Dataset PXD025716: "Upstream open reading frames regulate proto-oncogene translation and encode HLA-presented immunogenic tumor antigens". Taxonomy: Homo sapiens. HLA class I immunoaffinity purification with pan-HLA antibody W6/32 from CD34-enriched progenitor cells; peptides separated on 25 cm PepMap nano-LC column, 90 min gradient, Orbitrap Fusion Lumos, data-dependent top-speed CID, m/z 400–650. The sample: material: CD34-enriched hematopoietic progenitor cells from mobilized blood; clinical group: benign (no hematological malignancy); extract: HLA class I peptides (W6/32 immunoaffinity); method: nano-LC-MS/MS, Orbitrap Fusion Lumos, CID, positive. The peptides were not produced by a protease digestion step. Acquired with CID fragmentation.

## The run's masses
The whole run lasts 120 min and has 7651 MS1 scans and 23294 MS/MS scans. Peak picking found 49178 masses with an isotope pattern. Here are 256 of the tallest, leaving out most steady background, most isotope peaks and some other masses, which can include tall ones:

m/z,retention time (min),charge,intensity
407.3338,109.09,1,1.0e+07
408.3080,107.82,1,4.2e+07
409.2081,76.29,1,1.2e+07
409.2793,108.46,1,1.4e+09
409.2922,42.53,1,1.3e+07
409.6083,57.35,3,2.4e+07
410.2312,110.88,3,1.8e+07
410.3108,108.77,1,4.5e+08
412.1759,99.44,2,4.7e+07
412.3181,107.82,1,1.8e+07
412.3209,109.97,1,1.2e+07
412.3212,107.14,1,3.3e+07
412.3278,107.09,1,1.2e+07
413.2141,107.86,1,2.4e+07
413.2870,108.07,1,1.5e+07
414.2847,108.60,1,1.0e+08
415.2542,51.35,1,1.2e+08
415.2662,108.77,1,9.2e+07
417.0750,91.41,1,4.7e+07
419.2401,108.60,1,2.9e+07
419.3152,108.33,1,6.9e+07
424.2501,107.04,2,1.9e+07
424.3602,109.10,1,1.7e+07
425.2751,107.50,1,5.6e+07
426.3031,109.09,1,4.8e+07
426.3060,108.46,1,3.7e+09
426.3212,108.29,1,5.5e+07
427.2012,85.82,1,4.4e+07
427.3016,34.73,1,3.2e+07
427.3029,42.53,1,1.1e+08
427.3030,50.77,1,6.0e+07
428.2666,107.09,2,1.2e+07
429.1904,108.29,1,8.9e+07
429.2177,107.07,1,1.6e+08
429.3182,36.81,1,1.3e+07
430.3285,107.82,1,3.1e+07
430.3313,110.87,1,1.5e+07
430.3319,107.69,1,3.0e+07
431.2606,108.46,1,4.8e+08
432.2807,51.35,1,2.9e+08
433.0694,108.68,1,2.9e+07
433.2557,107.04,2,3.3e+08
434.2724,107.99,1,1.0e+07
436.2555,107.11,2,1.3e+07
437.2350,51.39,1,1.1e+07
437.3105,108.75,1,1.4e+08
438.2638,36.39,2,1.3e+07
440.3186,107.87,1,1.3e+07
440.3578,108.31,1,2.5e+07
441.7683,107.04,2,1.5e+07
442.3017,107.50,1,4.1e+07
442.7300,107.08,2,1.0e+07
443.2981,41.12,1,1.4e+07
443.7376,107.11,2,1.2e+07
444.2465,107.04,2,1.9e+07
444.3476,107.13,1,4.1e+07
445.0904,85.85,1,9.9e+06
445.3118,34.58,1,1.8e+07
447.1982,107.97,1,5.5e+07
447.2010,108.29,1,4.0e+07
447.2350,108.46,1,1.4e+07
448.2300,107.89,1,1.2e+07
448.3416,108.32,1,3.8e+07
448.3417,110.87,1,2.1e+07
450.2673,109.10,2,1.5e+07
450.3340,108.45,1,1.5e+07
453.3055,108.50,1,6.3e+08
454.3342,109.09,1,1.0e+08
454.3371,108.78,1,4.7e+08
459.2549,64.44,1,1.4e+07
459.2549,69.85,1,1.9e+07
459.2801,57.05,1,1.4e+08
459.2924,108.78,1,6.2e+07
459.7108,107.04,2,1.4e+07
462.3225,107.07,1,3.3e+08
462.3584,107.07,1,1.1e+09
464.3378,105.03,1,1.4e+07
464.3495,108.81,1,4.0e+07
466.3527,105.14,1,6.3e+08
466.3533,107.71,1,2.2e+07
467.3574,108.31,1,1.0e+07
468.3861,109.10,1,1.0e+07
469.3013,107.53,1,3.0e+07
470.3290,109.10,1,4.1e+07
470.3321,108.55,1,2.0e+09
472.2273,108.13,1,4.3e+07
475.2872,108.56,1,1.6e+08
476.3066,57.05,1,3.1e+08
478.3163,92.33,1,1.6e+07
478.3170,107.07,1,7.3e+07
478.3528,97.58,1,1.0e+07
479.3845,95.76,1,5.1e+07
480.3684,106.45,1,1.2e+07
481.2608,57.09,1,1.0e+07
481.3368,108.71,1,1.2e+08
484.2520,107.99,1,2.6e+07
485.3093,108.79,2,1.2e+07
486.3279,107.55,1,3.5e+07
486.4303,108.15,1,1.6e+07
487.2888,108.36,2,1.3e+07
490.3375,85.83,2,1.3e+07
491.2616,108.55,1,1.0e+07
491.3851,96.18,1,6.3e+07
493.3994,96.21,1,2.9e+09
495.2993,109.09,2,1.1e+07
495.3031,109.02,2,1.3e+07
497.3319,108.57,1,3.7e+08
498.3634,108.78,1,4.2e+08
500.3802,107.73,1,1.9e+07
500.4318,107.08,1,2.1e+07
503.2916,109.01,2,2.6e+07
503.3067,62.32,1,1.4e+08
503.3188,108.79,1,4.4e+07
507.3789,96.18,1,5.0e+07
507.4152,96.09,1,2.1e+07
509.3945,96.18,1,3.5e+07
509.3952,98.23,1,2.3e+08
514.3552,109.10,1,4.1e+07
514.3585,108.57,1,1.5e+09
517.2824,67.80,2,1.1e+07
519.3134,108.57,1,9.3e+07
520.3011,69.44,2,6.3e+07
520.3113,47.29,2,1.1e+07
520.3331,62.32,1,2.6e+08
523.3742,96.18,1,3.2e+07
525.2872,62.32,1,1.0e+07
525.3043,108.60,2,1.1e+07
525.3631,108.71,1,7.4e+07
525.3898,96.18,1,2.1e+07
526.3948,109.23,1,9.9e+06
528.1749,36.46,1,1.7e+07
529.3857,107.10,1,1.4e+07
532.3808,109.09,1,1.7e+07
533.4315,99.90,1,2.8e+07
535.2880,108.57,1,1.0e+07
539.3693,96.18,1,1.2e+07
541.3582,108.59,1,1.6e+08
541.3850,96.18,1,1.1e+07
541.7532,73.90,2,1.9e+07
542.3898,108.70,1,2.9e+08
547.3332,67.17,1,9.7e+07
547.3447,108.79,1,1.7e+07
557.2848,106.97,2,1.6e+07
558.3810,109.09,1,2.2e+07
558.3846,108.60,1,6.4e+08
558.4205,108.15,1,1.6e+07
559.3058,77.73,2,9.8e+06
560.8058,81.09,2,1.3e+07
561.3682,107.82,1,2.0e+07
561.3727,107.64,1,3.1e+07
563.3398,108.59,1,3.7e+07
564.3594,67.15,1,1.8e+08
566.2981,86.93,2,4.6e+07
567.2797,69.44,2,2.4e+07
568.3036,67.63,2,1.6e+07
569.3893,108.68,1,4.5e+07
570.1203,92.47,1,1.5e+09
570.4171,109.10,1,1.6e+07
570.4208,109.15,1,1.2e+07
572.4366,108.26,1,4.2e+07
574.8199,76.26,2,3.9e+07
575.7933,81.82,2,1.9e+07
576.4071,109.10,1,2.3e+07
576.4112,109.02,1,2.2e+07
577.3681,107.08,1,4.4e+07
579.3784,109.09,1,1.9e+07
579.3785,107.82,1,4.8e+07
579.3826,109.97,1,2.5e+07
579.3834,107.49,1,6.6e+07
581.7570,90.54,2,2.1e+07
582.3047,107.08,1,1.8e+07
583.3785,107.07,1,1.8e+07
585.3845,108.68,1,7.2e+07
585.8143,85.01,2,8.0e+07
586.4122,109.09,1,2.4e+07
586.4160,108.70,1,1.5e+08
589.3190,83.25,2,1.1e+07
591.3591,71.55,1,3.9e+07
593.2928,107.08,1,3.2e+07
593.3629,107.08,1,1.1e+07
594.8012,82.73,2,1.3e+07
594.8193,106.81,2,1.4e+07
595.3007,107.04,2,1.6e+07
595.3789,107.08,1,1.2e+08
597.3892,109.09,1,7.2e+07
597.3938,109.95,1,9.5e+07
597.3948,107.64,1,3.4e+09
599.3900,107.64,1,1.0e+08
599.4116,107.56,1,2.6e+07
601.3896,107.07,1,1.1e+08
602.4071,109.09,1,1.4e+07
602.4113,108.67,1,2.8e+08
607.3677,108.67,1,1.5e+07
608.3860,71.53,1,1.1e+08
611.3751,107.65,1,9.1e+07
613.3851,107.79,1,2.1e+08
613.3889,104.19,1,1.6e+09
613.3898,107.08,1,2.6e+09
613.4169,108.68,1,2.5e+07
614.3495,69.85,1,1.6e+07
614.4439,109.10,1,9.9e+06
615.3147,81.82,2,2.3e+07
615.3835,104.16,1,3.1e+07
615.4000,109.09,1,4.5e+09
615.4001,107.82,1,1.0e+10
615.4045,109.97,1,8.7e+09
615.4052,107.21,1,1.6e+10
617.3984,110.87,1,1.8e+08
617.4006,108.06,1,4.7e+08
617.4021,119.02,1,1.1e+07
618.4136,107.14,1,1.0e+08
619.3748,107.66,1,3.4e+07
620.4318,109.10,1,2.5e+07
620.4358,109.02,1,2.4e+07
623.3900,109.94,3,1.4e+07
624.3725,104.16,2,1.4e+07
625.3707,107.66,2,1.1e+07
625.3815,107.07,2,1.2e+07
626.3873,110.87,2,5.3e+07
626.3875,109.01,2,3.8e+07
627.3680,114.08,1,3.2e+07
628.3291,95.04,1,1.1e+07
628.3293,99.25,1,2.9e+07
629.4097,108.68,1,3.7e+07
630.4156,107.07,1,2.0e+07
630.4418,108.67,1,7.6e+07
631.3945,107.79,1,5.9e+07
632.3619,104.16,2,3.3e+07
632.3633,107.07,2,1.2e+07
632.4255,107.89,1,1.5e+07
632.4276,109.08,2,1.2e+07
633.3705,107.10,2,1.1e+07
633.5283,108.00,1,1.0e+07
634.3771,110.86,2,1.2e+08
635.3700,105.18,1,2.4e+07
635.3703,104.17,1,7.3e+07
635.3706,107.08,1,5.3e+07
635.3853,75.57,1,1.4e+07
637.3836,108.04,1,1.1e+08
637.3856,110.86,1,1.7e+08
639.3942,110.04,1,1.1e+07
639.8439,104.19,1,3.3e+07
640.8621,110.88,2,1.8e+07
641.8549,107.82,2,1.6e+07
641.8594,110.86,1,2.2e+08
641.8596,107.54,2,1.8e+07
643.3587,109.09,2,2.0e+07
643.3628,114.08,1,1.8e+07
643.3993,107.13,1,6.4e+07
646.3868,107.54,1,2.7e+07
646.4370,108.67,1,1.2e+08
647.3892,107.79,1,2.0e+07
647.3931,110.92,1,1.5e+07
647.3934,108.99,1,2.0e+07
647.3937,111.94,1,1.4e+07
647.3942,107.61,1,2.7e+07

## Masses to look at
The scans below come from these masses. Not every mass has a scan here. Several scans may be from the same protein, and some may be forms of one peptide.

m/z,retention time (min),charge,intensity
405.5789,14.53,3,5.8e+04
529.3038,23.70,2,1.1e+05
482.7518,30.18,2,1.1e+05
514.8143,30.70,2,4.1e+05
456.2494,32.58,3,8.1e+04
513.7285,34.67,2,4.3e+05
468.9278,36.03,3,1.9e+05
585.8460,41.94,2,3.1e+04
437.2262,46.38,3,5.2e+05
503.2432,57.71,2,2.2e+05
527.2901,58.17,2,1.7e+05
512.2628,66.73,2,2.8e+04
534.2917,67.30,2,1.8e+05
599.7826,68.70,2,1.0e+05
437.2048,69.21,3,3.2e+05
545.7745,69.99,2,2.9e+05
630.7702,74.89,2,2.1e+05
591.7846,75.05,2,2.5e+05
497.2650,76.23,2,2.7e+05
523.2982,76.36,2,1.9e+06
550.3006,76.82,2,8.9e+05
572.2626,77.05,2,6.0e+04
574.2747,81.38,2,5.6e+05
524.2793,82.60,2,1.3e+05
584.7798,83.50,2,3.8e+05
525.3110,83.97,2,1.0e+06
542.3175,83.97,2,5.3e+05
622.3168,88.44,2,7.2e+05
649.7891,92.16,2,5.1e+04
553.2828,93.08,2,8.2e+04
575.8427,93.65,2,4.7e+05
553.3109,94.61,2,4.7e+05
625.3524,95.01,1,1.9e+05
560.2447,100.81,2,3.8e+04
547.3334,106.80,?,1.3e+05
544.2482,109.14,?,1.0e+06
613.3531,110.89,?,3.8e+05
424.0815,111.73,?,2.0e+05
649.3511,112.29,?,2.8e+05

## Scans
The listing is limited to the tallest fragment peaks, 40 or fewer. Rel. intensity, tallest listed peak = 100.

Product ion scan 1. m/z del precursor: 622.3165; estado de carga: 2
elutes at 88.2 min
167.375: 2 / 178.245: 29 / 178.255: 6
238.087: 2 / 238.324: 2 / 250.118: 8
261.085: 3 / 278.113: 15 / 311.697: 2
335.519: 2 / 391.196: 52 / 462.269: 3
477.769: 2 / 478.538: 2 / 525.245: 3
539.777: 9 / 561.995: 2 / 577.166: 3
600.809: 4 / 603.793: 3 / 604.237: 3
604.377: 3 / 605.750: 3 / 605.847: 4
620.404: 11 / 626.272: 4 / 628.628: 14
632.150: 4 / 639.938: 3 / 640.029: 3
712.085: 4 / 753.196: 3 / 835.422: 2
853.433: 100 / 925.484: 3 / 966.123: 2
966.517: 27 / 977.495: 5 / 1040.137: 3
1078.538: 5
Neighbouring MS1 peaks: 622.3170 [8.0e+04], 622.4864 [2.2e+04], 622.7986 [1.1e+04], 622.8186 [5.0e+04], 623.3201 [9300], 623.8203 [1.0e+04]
Likeliest peptide: NYIPRFWTF (confidence 0.99)
From: Procollagen-lysine,2-oxoglutarate 5-dioxygenase 1 (PLOD1, Q02809)
Explained peaks:
853.433 y6
391.196 b3
966.517 y7
278.113 b2
539.777 b8 2+
250.118 a2
977.495 b7
1078.538 b8
261.085 b2-NH3
835.422 y6-H2O

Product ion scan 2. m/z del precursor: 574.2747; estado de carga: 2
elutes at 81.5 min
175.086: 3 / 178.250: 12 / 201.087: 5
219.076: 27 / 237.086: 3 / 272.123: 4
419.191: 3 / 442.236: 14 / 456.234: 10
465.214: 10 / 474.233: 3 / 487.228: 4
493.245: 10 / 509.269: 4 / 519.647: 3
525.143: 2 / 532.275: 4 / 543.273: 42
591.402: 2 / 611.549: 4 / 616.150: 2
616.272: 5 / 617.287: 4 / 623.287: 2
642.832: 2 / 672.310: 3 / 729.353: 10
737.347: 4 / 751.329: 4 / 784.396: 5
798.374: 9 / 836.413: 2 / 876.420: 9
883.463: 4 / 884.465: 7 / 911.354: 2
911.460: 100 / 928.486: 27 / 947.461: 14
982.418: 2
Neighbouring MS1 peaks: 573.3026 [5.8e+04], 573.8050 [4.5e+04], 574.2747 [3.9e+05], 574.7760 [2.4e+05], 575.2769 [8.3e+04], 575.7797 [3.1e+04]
Likeliest peptide: AEQQVNQLAM(+15.99) (confidence 0.85)
From: Sphingosine-1-phosphate transporter SPNS2 (SPNS2, Q8IVW8)
Explained peaks:
911.460 b8
947.461 y8
798.374 b7
201.087 b2
883.463 a8

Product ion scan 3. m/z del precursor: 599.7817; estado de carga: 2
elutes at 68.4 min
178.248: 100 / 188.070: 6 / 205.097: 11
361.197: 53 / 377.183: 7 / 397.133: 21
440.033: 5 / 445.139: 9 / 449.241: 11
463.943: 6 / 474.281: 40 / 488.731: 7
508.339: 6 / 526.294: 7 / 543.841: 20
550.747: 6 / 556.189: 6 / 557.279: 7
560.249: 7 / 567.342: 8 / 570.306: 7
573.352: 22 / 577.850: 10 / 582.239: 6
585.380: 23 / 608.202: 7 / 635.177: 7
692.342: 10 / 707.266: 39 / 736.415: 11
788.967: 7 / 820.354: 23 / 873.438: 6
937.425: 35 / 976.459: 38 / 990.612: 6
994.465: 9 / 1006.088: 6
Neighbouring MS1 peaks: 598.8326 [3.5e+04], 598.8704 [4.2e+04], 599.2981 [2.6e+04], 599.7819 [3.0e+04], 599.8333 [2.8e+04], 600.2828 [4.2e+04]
Likeliest peptide: EEGM(+15.99)YVLRW (confidence 0.99)
From: Tyrosine-protein kinase JAK1 (JAK1, P23458)
Explained peaks:
361.197 y2
474.281 y3
707.266 b6-H2O
976.459 b8-H2O
820.354 b7-H2O
573.352 y4
205.097 y1
736.415 y5
994.465 b8
445.139 b4-H2O
488.731 b8-H2O 2+
608.202 b5-H2O

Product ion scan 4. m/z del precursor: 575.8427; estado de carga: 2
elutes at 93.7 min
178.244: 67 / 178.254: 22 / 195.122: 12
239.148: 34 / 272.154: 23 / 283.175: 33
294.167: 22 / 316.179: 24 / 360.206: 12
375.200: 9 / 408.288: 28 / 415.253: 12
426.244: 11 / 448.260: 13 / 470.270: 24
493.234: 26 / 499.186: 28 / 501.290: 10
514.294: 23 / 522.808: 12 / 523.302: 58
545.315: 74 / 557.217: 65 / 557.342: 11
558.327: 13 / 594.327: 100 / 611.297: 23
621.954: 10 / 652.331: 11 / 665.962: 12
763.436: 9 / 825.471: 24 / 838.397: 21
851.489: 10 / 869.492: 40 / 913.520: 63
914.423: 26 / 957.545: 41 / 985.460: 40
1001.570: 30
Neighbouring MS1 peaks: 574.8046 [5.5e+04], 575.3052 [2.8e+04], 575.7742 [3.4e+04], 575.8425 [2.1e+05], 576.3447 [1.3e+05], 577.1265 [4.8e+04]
Likeliest peptide: unidentified

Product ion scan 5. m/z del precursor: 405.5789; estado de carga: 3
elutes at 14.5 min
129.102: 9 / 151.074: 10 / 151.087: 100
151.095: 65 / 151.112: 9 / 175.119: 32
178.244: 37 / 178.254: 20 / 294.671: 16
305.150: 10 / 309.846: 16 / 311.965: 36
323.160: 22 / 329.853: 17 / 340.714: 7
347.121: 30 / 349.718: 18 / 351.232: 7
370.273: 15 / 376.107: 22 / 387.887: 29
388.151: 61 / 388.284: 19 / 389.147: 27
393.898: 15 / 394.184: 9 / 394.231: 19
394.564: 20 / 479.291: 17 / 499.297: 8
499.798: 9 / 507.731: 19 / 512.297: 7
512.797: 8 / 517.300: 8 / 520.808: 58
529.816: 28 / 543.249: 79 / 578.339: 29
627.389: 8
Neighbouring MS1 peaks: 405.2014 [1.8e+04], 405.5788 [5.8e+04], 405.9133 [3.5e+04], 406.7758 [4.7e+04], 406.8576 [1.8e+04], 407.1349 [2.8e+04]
Likeliest peptide: RTIQKAWRR (confidence 0.99)
From: Unconventional myosin-If (MYO1F, O00160)
Explained peaks:
520.808 b8 2+
175.119 y1
529.816 y8 2+
349.718 b6 2+
479.291 y7 2+
294.671 y4 2+
627.389 b5
517.300 y3
512.797 b8-NH3 2+ 13C
499.297 b4
512.297 b8-NH3 2+
340.714 b6-H2O 2+

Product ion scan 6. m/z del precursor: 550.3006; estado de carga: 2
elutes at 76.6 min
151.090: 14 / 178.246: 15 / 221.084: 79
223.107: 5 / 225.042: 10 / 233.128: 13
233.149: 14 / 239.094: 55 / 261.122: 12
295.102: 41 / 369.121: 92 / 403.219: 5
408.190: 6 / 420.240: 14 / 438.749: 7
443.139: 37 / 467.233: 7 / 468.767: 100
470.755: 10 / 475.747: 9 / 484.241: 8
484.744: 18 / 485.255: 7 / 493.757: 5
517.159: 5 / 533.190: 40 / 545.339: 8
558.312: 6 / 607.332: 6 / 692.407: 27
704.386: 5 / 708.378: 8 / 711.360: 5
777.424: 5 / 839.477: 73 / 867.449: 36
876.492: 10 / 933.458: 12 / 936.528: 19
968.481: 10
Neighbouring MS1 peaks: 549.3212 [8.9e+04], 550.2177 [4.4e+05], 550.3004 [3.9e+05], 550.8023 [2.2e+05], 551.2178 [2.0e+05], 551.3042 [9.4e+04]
Likeliest peptide: YPFFRGVTI (confidence 0.99)
From: Translation initiation factor eIF2 assembly protein (CDC123, O75794)
Explained peaks:
468.767 y8 2+
839.477 y7
867.449 b7
692.407 y6
936.528 y8
233.149 y2
420.240 y7 2+
233.128 a2
261.122 b2
475.747 b8-H2O 2+
545.339 y5
408.190 b3
704.386 internal PFFRGV
711.360 b5

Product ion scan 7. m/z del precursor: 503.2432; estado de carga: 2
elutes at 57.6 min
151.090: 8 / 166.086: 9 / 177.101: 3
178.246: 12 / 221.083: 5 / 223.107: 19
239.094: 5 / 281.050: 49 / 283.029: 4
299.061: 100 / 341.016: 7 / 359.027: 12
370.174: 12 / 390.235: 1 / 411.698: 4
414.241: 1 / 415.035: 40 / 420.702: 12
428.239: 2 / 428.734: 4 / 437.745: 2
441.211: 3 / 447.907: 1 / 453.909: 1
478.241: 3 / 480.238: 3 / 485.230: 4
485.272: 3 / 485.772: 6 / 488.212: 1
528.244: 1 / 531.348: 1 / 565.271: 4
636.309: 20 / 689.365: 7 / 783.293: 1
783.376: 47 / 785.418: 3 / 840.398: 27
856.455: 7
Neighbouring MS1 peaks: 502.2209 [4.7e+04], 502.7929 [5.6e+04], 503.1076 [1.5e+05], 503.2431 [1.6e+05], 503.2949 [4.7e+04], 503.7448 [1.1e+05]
Likeliest peptide: RYSASAFGF (confidence 0.99)
From: Transmembrane protein 163 (TMEM163, Q8TC26)
Explained peaks:
783.376 b7
840.398 b8
636.309 b6
223.107 y2
370.174 y3
420.702 b8 2+
166.086 y1
411.698 b8-H2O 2+
565.271 b5
478.241 b4
441.211 y4
528.244 y5

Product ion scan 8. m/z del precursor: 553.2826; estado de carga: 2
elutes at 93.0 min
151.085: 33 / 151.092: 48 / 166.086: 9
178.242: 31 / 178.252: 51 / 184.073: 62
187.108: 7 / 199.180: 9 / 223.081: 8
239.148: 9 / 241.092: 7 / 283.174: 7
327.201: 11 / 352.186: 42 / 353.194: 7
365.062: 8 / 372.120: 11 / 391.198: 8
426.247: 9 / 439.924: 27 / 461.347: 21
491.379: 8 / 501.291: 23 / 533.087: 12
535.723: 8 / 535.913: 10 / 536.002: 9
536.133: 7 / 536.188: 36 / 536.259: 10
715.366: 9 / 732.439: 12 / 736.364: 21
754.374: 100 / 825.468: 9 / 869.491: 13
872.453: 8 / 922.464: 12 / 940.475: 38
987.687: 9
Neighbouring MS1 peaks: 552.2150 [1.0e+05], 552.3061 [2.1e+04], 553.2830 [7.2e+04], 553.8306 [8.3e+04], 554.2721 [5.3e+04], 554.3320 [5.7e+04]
Likeliest peptide: NYIYSISVF (confidence 0.90)
From: Phospholipase A-2-activating protein (PLAA, Q9Y263)
Explained peaks:
754.374 b6
352.186 y3
940.475 b8
736.364 b6-H2O
922.464 b8-H2O
166.086 y1
715.366 y6
391.198 b3

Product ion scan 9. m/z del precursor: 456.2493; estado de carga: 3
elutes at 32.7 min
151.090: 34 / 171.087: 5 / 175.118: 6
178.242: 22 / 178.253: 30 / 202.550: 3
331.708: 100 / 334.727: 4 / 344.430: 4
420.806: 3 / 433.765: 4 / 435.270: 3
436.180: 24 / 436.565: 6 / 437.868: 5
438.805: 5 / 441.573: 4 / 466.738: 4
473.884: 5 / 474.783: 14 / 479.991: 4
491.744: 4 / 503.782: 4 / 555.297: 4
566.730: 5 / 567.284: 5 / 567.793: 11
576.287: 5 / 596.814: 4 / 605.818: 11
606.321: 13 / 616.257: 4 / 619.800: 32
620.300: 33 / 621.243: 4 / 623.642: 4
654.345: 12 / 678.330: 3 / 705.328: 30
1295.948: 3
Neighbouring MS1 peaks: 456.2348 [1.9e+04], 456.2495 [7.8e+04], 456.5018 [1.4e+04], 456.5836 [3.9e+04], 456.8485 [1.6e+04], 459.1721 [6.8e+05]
Likeliest peptide: RTFGNEARFIR (confidence 0.99)
From: Inactive histone-lysine N-methyltransferase 2E (KMT2E, Q8IZD2)
Explained peaks:
331.708 y5 2+
705.328 b6
606.321 y10 2+ 13C
605.818 y10 2+
175.118 y1
576.287 b5
596.814 b10 2+
555.297 y9 2+
466.738 b8 2+
435.270 y3

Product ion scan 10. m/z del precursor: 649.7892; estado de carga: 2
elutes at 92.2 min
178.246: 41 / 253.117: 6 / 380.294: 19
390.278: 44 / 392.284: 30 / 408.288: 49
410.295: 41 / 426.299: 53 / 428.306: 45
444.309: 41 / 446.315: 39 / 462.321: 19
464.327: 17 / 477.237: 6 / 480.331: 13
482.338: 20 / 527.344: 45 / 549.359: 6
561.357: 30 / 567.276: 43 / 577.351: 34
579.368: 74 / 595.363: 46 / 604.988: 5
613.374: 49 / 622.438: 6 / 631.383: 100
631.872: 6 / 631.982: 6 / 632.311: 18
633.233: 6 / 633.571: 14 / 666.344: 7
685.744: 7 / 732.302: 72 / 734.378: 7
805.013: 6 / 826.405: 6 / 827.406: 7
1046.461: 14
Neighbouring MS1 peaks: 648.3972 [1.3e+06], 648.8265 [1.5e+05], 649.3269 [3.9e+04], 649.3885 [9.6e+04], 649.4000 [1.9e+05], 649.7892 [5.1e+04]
Likeliest peptide: AEWDMVNTVSF (confidence 0.90)
From: TBC1 domain family member 15 (TBC1D15, Q8TC07)
Explained peaks:
732.302 b6
567.276 y5
1046.461 b9
666.344 y6
633.233 b5
253.117 y2

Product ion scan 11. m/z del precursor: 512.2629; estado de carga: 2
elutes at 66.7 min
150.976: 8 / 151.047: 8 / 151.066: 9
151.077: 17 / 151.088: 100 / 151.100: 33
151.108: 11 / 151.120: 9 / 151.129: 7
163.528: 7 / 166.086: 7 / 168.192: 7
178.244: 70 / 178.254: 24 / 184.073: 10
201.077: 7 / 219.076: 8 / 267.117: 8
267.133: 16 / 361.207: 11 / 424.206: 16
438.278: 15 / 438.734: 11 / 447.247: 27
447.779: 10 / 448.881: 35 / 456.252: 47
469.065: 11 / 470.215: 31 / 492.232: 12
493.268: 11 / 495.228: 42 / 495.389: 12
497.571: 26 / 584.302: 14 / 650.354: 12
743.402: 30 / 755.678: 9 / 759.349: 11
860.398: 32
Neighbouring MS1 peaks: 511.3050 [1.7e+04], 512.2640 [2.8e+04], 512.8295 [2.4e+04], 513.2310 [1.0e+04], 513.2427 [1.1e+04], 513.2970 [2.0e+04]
Likeliest peptide: none found

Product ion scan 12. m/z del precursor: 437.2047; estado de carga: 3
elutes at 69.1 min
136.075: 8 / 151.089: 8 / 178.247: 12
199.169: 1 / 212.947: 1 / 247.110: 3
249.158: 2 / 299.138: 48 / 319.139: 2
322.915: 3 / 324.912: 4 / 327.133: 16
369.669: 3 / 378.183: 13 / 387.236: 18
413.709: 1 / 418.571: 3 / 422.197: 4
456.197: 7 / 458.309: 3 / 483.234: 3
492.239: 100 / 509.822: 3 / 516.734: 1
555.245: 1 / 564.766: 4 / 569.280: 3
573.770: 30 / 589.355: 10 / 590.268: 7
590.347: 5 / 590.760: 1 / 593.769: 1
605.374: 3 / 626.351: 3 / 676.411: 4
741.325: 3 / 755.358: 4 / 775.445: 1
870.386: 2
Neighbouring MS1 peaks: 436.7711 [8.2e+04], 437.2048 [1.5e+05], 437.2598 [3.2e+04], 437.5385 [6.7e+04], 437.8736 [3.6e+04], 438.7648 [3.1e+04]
Likeliest peptide: YYLDWIHHY (confidence 0.99)
From: Tryptase beta-2 (TPSB2, P20231) (or a close relative)
Explained peaks:
492.239 y7 2+
299.138 a2
573.770 y8 2+
327.133 b2
378.183 y5 2+
136.075 imm(Y)
456.197 y3
564.766 b8 2+
755.358 y5
483.234 y7-H2O 2+
569.280 y4
741.325 b5
319.139 y2
870.386 y6
555.245 b4

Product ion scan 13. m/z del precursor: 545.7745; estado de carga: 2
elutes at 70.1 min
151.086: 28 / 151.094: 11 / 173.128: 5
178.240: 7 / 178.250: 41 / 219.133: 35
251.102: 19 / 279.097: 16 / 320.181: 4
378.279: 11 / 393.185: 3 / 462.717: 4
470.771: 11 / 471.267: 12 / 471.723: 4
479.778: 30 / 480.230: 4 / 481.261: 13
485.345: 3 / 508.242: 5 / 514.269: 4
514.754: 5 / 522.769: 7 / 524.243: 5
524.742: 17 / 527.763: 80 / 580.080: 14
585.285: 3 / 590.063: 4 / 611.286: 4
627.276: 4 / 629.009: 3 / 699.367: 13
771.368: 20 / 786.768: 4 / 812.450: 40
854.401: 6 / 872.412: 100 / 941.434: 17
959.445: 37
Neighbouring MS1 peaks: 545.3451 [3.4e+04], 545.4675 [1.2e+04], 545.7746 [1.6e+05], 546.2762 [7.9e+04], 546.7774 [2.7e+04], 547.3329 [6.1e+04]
Likeliest peptide: DYLEHITSI (confidence 0.99)
From: Endoplasmic reticulum metallopeptidase 1 (ERMP1, Q7Z2K6)
Explained peaks:
872.412 b7
812.450 y7
959.445 b8
219.133 y2
771.368 b6
251.102 a2
941.434 b8-H2O
279.097 b2
699.367 y6
854.401 b7-H2O
480.230 b8 2+
320.181 y3

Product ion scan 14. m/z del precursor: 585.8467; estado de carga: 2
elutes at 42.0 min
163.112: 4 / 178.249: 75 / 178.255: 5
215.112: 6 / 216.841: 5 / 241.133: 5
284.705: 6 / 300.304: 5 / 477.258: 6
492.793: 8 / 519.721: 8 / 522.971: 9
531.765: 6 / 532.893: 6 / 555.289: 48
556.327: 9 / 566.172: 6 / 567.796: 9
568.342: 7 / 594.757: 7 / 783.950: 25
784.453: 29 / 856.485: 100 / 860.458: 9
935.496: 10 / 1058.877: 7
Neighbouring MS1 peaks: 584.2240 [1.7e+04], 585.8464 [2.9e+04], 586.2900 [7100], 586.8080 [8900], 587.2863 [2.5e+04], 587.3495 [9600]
Likeliest peptide: no reliable match

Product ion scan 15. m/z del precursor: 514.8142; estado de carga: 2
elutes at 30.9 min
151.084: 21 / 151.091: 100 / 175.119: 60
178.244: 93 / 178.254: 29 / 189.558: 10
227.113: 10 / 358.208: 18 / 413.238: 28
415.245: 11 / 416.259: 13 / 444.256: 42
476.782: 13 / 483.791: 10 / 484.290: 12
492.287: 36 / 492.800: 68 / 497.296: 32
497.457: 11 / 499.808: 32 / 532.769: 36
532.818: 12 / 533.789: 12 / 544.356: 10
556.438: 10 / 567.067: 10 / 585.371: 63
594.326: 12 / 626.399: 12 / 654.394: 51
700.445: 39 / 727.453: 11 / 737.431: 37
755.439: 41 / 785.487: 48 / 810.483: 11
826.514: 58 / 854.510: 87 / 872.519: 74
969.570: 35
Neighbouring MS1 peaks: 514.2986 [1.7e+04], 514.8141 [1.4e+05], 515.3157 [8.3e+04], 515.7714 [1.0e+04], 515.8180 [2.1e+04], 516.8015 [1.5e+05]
Likeliest peptide: RSSIPITVR (confidence 0.99)
From: DNA replication licensing factor MCM5 (MCM5, P33992)
Explained peaks:
854.510 b8
872.519 y8
585.371 y5
175.119 y1
826.514 a8
654.394 b6
785.487 y7
444.256 b4
755.439 b7
737.431 b7-H2O
358.208 y3-NH3
416.259 a4
626.399 a6
227.113 b2-NH3

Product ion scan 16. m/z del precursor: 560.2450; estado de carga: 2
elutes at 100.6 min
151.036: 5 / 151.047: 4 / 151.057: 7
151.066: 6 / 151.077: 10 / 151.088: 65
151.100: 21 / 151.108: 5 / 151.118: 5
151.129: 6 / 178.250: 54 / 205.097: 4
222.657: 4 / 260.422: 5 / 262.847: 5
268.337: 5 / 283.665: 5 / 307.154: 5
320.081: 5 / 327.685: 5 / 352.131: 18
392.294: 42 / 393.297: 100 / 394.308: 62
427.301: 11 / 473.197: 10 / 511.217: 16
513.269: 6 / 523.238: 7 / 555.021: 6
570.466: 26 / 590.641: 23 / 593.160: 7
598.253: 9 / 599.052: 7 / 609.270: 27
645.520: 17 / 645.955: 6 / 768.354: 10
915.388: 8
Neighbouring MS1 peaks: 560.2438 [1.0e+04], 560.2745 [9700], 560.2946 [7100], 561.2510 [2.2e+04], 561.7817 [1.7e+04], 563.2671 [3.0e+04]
Likeliest peptide: SEFFSGLM(+15.99)W (confidence 0.90)
From: NADH dehydrogenase [ubiquinone] 1 beta subcomplex subunit 2, mitochondrial (NDUFB2, O95178)
Explained peaks:
609.270 y5
352.131 y2
511.217 b4
768.354 b7
598.253 b5
915.388 b8
205.097 y1

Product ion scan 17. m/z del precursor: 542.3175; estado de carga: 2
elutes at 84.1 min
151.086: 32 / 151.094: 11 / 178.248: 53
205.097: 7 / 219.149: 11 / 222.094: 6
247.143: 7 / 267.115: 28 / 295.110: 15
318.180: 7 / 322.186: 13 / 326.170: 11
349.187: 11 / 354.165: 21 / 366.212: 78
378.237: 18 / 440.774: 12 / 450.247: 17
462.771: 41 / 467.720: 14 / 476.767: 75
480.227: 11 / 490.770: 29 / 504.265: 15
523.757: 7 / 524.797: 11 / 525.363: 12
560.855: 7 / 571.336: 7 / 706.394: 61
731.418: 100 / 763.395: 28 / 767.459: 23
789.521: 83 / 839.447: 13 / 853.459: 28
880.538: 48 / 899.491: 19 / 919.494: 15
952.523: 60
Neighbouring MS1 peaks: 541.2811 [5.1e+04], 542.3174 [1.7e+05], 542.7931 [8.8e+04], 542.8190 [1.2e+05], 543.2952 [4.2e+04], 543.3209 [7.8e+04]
Likeliest peptide: MYGKIIFVL (confidence 0.99)
From: Glycophorin-B (GYPB, P06028) (or a close relative)
Explained peaks:
789.521 y7
476.767 b8 2+
706.394 b6
952.523 b8
853.459 b7
267.115 a2
378.237 y3
295.110 b2
349.187 internal YGK
480.227 b4

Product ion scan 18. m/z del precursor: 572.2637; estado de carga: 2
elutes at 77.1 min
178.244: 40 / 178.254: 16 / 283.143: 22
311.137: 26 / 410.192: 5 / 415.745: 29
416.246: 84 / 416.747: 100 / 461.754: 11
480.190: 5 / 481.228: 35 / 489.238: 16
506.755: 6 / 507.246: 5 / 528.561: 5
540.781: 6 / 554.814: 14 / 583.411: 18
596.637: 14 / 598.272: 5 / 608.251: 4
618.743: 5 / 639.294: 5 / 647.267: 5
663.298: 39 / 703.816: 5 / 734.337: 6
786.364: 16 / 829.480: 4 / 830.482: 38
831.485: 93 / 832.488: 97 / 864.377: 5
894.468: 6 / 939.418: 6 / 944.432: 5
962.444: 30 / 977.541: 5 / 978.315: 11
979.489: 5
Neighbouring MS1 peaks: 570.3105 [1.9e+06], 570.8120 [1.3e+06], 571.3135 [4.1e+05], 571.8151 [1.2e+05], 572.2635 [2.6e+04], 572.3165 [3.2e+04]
Likeliest peptide: EEVFGTADLY (confidence 0.95)
From: DnaJ homolog subfamily C member 9 (DNAJC9, Q8WXX5)
Explained peaks:
663.298 b6
481.228 y4
962.444 b9
786.364 y7
734.337 b7
410.192 y3
639.294 y6
944.432 b9-H2O

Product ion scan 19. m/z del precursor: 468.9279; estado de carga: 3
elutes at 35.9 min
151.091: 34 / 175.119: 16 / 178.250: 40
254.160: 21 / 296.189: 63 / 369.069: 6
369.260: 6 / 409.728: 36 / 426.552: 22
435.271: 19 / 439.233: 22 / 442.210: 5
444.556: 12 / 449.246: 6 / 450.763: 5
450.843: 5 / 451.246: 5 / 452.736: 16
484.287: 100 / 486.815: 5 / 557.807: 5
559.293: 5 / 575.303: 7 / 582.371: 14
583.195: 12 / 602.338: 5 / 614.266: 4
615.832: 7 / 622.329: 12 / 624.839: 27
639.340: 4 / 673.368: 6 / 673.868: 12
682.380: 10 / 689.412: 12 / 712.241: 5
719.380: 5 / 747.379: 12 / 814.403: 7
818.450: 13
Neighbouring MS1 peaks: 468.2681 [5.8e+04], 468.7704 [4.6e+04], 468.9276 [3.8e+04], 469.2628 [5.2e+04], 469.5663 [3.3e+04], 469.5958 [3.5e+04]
Likeliest peptide: RVLDTNDRFLR (confidence 0.99)
From: C-1-tetrahydrofolate synthase, cytoplasmic (MTHFD1, P11586) (or a close relative)
Explained peaks:
484.287 b4
296.189 y4 2+
624.839 y10 2+
435.271 y3
452.736 y7-NH3 2+
175.119 y1
814.403 b7
575.303 y9 2+
615.832 b10 2+
369.260 b3
559.293 b9 2+

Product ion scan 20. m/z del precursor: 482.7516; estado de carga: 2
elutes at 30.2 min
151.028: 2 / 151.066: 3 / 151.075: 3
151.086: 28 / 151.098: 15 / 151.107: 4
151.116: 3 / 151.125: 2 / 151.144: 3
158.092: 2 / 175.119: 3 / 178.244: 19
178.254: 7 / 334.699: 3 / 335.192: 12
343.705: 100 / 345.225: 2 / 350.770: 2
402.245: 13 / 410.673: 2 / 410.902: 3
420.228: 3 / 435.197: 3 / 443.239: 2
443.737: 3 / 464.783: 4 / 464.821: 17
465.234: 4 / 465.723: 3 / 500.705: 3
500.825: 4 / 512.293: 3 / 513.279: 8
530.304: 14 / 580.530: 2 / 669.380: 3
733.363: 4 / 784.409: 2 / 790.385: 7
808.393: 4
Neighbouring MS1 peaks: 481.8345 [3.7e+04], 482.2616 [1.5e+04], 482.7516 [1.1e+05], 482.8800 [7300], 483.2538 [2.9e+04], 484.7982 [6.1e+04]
Likeliest peptide: YDRQGIGR (confidence 0.95)
From: COP9 signalosome complex subunit 6 (COPS6, Q7L5N1)
Explained peaks:
343.705 y6 2+
530.304 y5
402.245 y4
335.192 y6-NH3 2+
513.279 y5-NH3
790.385 b7
733.363 b6
669.380 y6-NH3
435.197 b3
175.119 y1
345.225 y3
784.409 y7-NH3
158.092 y1-NH3

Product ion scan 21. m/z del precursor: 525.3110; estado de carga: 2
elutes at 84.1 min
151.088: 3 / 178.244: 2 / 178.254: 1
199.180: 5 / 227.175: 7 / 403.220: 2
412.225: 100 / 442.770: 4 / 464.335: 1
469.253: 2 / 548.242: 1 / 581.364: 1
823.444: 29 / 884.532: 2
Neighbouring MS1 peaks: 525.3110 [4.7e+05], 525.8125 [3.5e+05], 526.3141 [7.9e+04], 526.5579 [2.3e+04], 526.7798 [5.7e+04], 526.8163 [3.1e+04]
Likeliest peptide: ILPGSLFRF (confidence 0.90)
From: E3 ubiquitin-protein ligase MARCHF7 (MARCHF7, Q9H992)
Explained peaks:
412.225 y7 2+
823.444 y7
227.175 b2
199.180 a2
442.770 b8 2+
884.532 b8
469.253 y3
403.220 y7-H2O 2+
581.364 b6

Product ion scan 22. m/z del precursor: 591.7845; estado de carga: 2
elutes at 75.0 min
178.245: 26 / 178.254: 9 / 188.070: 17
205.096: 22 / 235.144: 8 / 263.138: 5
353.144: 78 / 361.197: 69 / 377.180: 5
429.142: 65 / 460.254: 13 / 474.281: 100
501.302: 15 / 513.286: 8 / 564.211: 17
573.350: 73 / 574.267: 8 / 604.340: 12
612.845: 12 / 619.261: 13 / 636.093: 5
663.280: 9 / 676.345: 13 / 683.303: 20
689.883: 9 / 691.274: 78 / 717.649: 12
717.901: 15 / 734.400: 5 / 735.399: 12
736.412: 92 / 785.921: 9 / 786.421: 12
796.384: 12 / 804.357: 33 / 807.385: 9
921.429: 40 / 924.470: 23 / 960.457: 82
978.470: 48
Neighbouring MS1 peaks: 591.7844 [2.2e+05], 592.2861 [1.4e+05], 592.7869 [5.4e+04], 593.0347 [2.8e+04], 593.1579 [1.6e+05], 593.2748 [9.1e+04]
Relative to scan 3, this peptide measures about 15.99 Da lighter. Recurring here: that scan's y1, y2, y3, y4 and y5. Shifted by that mass: that scan's b8 to 978.470.
Likeliest peptide: EEGMYVLRW (confidence 0.99)
From: Tyrosine-protein kinase JAK1 (JAK1, P23458)
Explained peaks:
474.281 y3
736.412 y5
960.457 b8-H2O
691.274 b6-H2O
573.350 y4
361.197 y2
429.142 b4-H2O
978.470 b8
804.357 b7-H2O
924.470 y7
205.096 y1
235.144 internal YV-CO
263.138 internal YV

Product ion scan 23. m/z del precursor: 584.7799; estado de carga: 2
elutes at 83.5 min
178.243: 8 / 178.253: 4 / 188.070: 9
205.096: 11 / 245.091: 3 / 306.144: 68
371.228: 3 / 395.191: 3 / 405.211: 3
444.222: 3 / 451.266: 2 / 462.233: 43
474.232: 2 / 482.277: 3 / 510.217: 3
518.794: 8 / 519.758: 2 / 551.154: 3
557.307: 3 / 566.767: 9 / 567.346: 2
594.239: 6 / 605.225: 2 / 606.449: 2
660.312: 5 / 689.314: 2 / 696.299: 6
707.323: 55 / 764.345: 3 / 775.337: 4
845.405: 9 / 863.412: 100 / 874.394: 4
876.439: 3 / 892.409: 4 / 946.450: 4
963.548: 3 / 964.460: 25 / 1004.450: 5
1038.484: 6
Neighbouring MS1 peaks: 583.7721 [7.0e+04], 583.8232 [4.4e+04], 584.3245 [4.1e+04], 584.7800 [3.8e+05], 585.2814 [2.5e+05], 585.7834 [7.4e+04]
Likeliest peptide: IYSDDLGVTW (confidence 0.99)
From: Sialidase-3 (NEU3, Q9UQ49)
Explained peaks:
863.412 b8
306.144 y2
707.323 b6
462.233 y4
964.460 b9
205.096 y1
845.405 b8-H2O
594.239 b5
892.409 y8
946.450 b9-H2O
874.394 y8-H2O
444.222 y4-H2O
557.307 y5-H2O
371.228 internal LGVT
764.345 b7
405.211 y3
689.314 b6-H2O
Probably co-isolated: NYPVWDTQF [z=2] - y3 395.191, b4 474.232, y4 510.217, b5 660.312, y5 696.299, b6 775.337, b8 1004.450

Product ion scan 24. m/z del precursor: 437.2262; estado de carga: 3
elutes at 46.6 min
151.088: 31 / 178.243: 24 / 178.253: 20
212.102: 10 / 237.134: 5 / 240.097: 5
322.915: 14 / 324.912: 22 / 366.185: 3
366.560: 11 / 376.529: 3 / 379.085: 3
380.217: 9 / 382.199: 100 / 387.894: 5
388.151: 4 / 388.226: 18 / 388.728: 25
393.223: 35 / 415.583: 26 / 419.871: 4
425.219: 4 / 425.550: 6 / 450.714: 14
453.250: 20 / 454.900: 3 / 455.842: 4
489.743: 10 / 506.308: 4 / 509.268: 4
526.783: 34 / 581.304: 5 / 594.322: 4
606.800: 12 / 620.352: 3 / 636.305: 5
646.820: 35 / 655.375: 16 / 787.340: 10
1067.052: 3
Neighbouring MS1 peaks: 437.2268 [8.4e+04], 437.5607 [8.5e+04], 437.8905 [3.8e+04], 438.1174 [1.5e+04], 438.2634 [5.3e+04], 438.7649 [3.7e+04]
Likeliest peptide: QEFERNLARF (confidence 0.99)
From: Nucleolar transcription factor 1 (UBTF, P17480)
Explained peaks:
393.223 y3
526.783 y8 2+
388.728 y6 2+
453.250 y7 2+
450.714 b7-NH3 2+
787.340 b6-NH3
380.217 y6-NH3 2+
240.097 b2-H2O
388.151 b3-NH3
506.308 y4
620.352 y5

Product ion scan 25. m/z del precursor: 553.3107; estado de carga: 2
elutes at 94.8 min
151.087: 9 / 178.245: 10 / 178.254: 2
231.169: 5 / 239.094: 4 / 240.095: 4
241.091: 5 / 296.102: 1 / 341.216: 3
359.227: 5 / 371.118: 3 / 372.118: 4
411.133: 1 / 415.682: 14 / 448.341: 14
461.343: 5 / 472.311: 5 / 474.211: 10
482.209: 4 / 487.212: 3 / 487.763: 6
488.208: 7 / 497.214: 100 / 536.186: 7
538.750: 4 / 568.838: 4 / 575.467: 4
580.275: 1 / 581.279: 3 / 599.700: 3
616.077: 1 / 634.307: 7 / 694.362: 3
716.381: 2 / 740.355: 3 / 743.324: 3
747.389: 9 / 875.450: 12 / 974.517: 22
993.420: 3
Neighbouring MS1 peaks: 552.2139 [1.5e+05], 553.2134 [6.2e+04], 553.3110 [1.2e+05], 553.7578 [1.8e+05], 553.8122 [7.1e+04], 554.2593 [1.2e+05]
Likeliest peptide: IYLDELQVI (confidence 0.99)
From: E3 ubiquitin-protein ligase RNF25 (RNF25, Q96BH1)
Explained peaks:
974.517 b8
875.450 b7
747.389 b6
634.307 b5
472.311 y4
231.169 y2
359.227 y3
341.216 y3-H2O
716.381 y6

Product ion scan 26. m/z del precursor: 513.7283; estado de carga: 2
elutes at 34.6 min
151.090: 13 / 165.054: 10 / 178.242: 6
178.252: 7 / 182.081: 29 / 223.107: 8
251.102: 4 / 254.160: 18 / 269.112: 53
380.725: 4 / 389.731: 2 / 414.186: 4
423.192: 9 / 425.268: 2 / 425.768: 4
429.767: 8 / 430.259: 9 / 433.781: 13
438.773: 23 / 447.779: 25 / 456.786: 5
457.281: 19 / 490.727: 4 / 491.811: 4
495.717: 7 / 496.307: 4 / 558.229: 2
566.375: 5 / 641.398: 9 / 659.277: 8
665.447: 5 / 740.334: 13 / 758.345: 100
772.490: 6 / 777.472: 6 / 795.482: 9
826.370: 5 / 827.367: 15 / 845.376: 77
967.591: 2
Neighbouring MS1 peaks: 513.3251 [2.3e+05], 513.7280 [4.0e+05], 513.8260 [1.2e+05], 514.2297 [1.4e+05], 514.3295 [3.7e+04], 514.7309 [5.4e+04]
Likeliest peptide: AEGHYTVSY (confidence 0.99)
From: Spartin (SPART, Q8N0X7)
Explained peaks:
758.345 b7
845.376 b8
269.112 y2
182.081 y1
827.367 b8-H2O
740.334 b7-H2O
423.192 b8 2+
659.277 b6
826.370 y7
414.186 b8-H2O 2+
251.102 y2-H2O
558.229 b5

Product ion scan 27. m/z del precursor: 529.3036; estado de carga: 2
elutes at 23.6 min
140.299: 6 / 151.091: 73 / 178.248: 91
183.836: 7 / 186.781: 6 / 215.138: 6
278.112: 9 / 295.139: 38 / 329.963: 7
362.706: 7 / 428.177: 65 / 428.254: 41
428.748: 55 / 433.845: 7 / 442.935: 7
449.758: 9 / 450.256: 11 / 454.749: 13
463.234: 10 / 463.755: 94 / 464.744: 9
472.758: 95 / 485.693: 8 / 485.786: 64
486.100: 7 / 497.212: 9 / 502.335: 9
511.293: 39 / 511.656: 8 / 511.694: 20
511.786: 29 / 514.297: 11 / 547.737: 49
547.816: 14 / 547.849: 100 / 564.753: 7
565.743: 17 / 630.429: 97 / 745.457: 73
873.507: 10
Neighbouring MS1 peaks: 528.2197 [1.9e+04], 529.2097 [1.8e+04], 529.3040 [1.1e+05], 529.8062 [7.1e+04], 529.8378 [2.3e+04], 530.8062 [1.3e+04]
Likeliest peptide: SPQDKRTLL (confidence 0.99)
From: TBC1 domain family member 15 (TBC1D15, Q8TC07)
Explained peaks:
630.429 y5
463.755 b8 2+
745.457 y6
428.177 b4
485.786 y8 2+
428.748 y7-NH3 2+
428.254 y7-H2O 2+
295.139 b3-H2O
454.749 b8-H2O 2+
873.507 y7
502.335 y4
215.138 internal TL

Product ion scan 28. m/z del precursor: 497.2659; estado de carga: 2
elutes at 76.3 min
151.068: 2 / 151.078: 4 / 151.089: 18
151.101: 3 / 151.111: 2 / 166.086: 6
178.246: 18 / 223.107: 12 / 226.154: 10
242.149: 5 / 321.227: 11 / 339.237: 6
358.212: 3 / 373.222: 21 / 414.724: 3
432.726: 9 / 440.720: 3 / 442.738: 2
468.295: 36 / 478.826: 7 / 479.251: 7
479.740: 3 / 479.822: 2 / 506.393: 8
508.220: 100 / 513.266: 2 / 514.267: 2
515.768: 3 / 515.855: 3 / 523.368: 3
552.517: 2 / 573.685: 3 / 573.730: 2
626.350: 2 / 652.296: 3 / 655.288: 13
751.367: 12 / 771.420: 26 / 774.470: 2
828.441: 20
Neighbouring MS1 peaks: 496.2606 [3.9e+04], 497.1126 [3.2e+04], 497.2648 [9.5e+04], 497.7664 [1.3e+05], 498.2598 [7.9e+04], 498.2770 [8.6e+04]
Likeliest peptide: KPLFPGMGF (confidence 0.99)
From: Protein FAM117A (FAM117A, Q9C073)
Explained peaks:
508.220 y5
468.295 b4-H2O
771.420 b7
828.441 b8
655.288 y6
223.107 y2
321.227 b3-H2O
226.154 b2
166.086 y1
339.237 b3
414.724 b8 2+
358.212 internal PLF

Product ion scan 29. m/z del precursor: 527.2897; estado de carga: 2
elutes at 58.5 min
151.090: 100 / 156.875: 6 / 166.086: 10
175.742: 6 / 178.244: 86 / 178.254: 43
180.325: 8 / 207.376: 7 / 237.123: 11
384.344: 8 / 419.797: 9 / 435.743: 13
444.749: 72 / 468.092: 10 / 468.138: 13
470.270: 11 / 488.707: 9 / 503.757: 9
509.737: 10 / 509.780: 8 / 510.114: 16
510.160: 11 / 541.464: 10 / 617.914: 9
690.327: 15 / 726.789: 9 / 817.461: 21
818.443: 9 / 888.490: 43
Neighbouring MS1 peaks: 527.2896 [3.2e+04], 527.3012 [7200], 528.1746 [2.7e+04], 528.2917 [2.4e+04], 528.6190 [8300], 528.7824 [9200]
Likeliest peptide: AEIRALYAF (confidence 0.80)
From: Carbohydrate sulfotransferase 6 (CHST6, Q9GZX3) (or a close relative), if the peptide is right
Explained peaks:
444.749 b8 2+
888.490 b8
817.461 b7
435.743 b8-H2O 2+
470.270 b4
237.123 y2
166.086 y1

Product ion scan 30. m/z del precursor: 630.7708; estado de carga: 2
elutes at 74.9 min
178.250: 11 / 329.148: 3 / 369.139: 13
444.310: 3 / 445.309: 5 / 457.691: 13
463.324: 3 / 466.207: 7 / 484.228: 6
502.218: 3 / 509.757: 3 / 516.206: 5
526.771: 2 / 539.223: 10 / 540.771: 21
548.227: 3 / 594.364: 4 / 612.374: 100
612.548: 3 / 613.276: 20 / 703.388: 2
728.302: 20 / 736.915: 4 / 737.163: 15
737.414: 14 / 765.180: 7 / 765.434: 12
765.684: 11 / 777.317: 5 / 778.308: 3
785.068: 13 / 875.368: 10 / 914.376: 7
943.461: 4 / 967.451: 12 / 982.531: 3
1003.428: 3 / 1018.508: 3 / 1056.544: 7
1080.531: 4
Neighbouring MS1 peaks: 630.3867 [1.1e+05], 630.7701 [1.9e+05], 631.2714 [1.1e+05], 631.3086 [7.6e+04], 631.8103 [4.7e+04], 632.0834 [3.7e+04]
Likeliest peptide: QEQFDFHYF (confidence 0.99)
From: Multiple C2 and transmembrane domain-containing protein 2 (MCTP2, Q6DN12)
Explained peaks:
728.302 y5
613.276 y4
369.139 b3-NH3
457.691 b7-H2O 2+
539.223 b8-H2O 2+
875.368 y6
466.207 y3
914.376 b7-H2O
516.206 b4-NH3
777.317 b6-H2O
1003.428 y7
329.148 y2
548.227 b8 2+
778.308 b6-NH3
502.218 y7 2+

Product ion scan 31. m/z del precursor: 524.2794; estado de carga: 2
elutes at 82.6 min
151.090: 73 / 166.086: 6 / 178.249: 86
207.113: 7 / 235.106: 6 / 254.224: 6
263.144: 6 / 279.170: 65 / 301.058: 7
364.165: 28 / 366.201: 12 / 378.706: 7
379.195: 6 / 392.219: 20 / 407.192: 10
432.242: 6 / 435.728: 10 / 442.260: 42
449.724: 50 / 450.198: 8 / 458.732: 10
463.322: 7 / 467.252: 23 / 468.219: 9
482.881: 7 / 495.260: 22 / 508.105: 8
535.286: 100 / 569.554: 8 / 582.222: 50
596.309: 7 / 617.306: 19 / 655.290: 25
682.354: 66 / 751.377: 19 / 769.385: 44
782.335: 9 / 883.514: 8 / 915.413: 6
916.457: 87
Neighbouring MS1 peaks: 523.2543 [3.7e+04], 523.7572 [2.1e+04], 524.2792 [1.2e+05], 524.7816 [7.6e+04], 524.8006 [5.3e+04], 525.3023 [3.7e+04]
Likeliest peptide: KYSGVFSFL (confidence 0.99)
From: Gamma-tubulin complex component 6 (TUBGCP6, Q96RT7)
Explained peaks:
535.286 b5
916.457 b8
682.354 b6
279.170 y2
449.724 b8-H2O 2+
769.385 b7
495.260 y4-H2O
751.377 b7-H2O
366.201 y3
458.732 b8 2+
407.192 internal YSGV
207.113 internal FS-CO
379.195 b3
235.106 internal FS

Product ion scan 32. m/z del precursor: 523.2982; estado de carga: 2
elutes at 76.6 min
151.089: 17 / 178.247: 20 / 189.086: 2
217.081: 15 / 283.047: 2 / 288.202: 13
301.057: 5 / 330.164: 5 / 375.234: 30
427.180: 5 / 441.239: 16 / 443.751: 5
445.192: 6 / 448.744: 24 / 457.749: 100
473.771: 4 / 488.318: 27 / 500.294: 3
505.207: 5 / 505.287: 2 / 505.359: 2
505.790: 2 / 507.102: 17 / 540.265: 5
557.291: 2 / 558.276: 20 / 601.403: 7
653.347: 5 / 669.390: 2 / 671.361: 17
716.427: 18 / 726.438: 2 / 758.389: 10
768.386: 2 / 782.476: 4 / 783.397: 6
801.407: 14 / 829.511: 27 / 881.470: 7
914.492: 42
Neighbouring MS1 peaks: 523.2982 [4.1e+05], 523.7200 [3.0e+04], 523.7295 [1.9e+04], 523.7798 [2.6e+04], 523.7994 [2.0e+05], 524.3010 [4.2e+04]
Likeliest peptide: SELDLISRL (confidence 0.99)
From: C-1-tetrahydrofolate synthase, cytoplasmic (MTHFD1, P11586)
Explained peaks:
457.749 b8 2+
914.492 b8
375.234 y3
829.511 y7
488.318 y4
448.744 b8-H2O 2+
558.276 b5
716.427 y6
671.361 b6
217.081 b2
288.202 y2
758.389 b7
601.403 y5
445.192 b4
330.164 b3
540.265 b5-H2O
427.180 b4-H2O
653.347 b6-H2O
189.086 a2

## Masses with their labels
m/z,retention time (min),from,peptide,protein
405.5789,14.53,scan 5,RTIQKAWRR,MYO1F
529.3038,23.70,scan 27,SPQDKRTLL,TBC1D15
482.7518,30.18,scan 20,YDRQGIGR,COPS6
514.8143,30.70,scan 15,RSSIPITVR,MCM5
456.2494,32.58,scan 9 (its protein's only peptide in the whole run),RTFGNEARFIR,KMT2E (rests on one peptide)
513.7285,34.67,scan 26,AEGHYTVSY,SPART
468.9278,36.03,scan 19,RVLDTNDRFLR,MTHFD1 (or a close relative)
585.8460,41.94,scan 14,unassigned,-
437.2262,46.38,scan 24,QEFERNLARF,UBTF
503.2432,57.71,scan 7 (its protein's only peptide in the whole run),RYSASAFGF,TMEM163 (rests on one peptide)
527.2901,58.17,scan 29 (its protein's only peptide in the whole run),AEIRALYAF (uncertain),"CHST6 (or a close relative), if the peptide is right (rests on one peptide)"
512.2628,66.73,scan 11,unassigned,-
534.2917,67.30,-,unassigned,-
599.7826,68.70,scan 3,EEGM(+15.99)YVLRW,JAK1
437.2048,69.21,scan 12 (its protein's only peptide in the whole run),YYLDWIHHY,TPSB2 (or a close relative) (rests on one peptide)
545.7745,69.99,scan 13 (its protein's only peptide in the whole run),DYLEHITSI,ERMP1 (rests on one peptide)
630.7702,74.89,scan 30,QEQFDFHYF,MCTP2
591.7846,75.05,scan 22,EEGMYVLRW,JAK1
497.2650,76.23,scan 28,KPLFPGMGF,FAM117A
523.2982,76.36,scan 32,SELDLISRL,MTHFD1
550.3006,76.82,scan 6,YPFFRGVTI,CDC123
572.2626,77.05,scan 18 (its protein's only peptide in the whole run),EEVFGTADLY,DNAJC9 (rests on one peptide)
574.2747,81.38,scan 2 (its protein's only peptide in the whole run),AEQQVNQLAM(+15.99),SPNS2 (rests on one peptide)
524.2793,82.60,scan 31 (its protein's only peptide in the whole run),KYSGVFSFL,TUBGCP6 (rests on one peptide)
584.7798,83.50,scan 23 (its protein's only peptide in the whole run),IYSDDLGVTW,NEU3 (rests on one peptide)
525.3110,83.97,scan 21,ILPGSLFRF,MARCHF7
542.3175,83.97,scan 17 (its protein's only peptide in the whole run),MYGKIIFVL,GYPB (or a close relative) (rests on one peptide)
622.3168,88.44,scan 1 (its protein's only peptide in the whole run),NYIPRFWTF,PLOD1 (rests on one peptide)
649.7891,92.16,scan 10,AEWDMVNTVSF,TBC1D15
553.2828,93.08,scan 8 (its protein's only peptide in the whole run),NYIYSISVF,PLAA (rests on one peptide)
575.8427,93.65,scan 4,unassigned,-
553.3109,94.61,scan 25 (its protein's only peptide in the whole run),IYLDELQVI,RNF25 (rests on one peptide)
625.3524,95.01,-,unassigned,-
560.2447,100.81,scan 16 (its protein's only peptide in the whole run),SEFFSGLM(+15.99)W,NDUFB2 (rests on one peptide)
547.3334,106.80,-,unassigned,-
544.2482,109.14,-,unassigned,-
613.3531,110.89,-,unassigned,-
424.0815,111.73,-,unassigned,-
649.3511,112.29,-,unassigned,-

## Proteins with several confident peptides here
- Scans 10 and 27: 2 peptides of TBC1 domain family member 15 (TBC1D15, Q8TC07). These scans cover residues 96-106 and 186-194 of its 691 residues.
- Scans 19 and 32: 2 peptides of C-1-tetrahydrofolate synthase, cytoplasmic (MTHFD1, P11586). These scans cover residues 532-542 and 765-773 of its 935 residues. 1 of the peptides could also come from a close relative.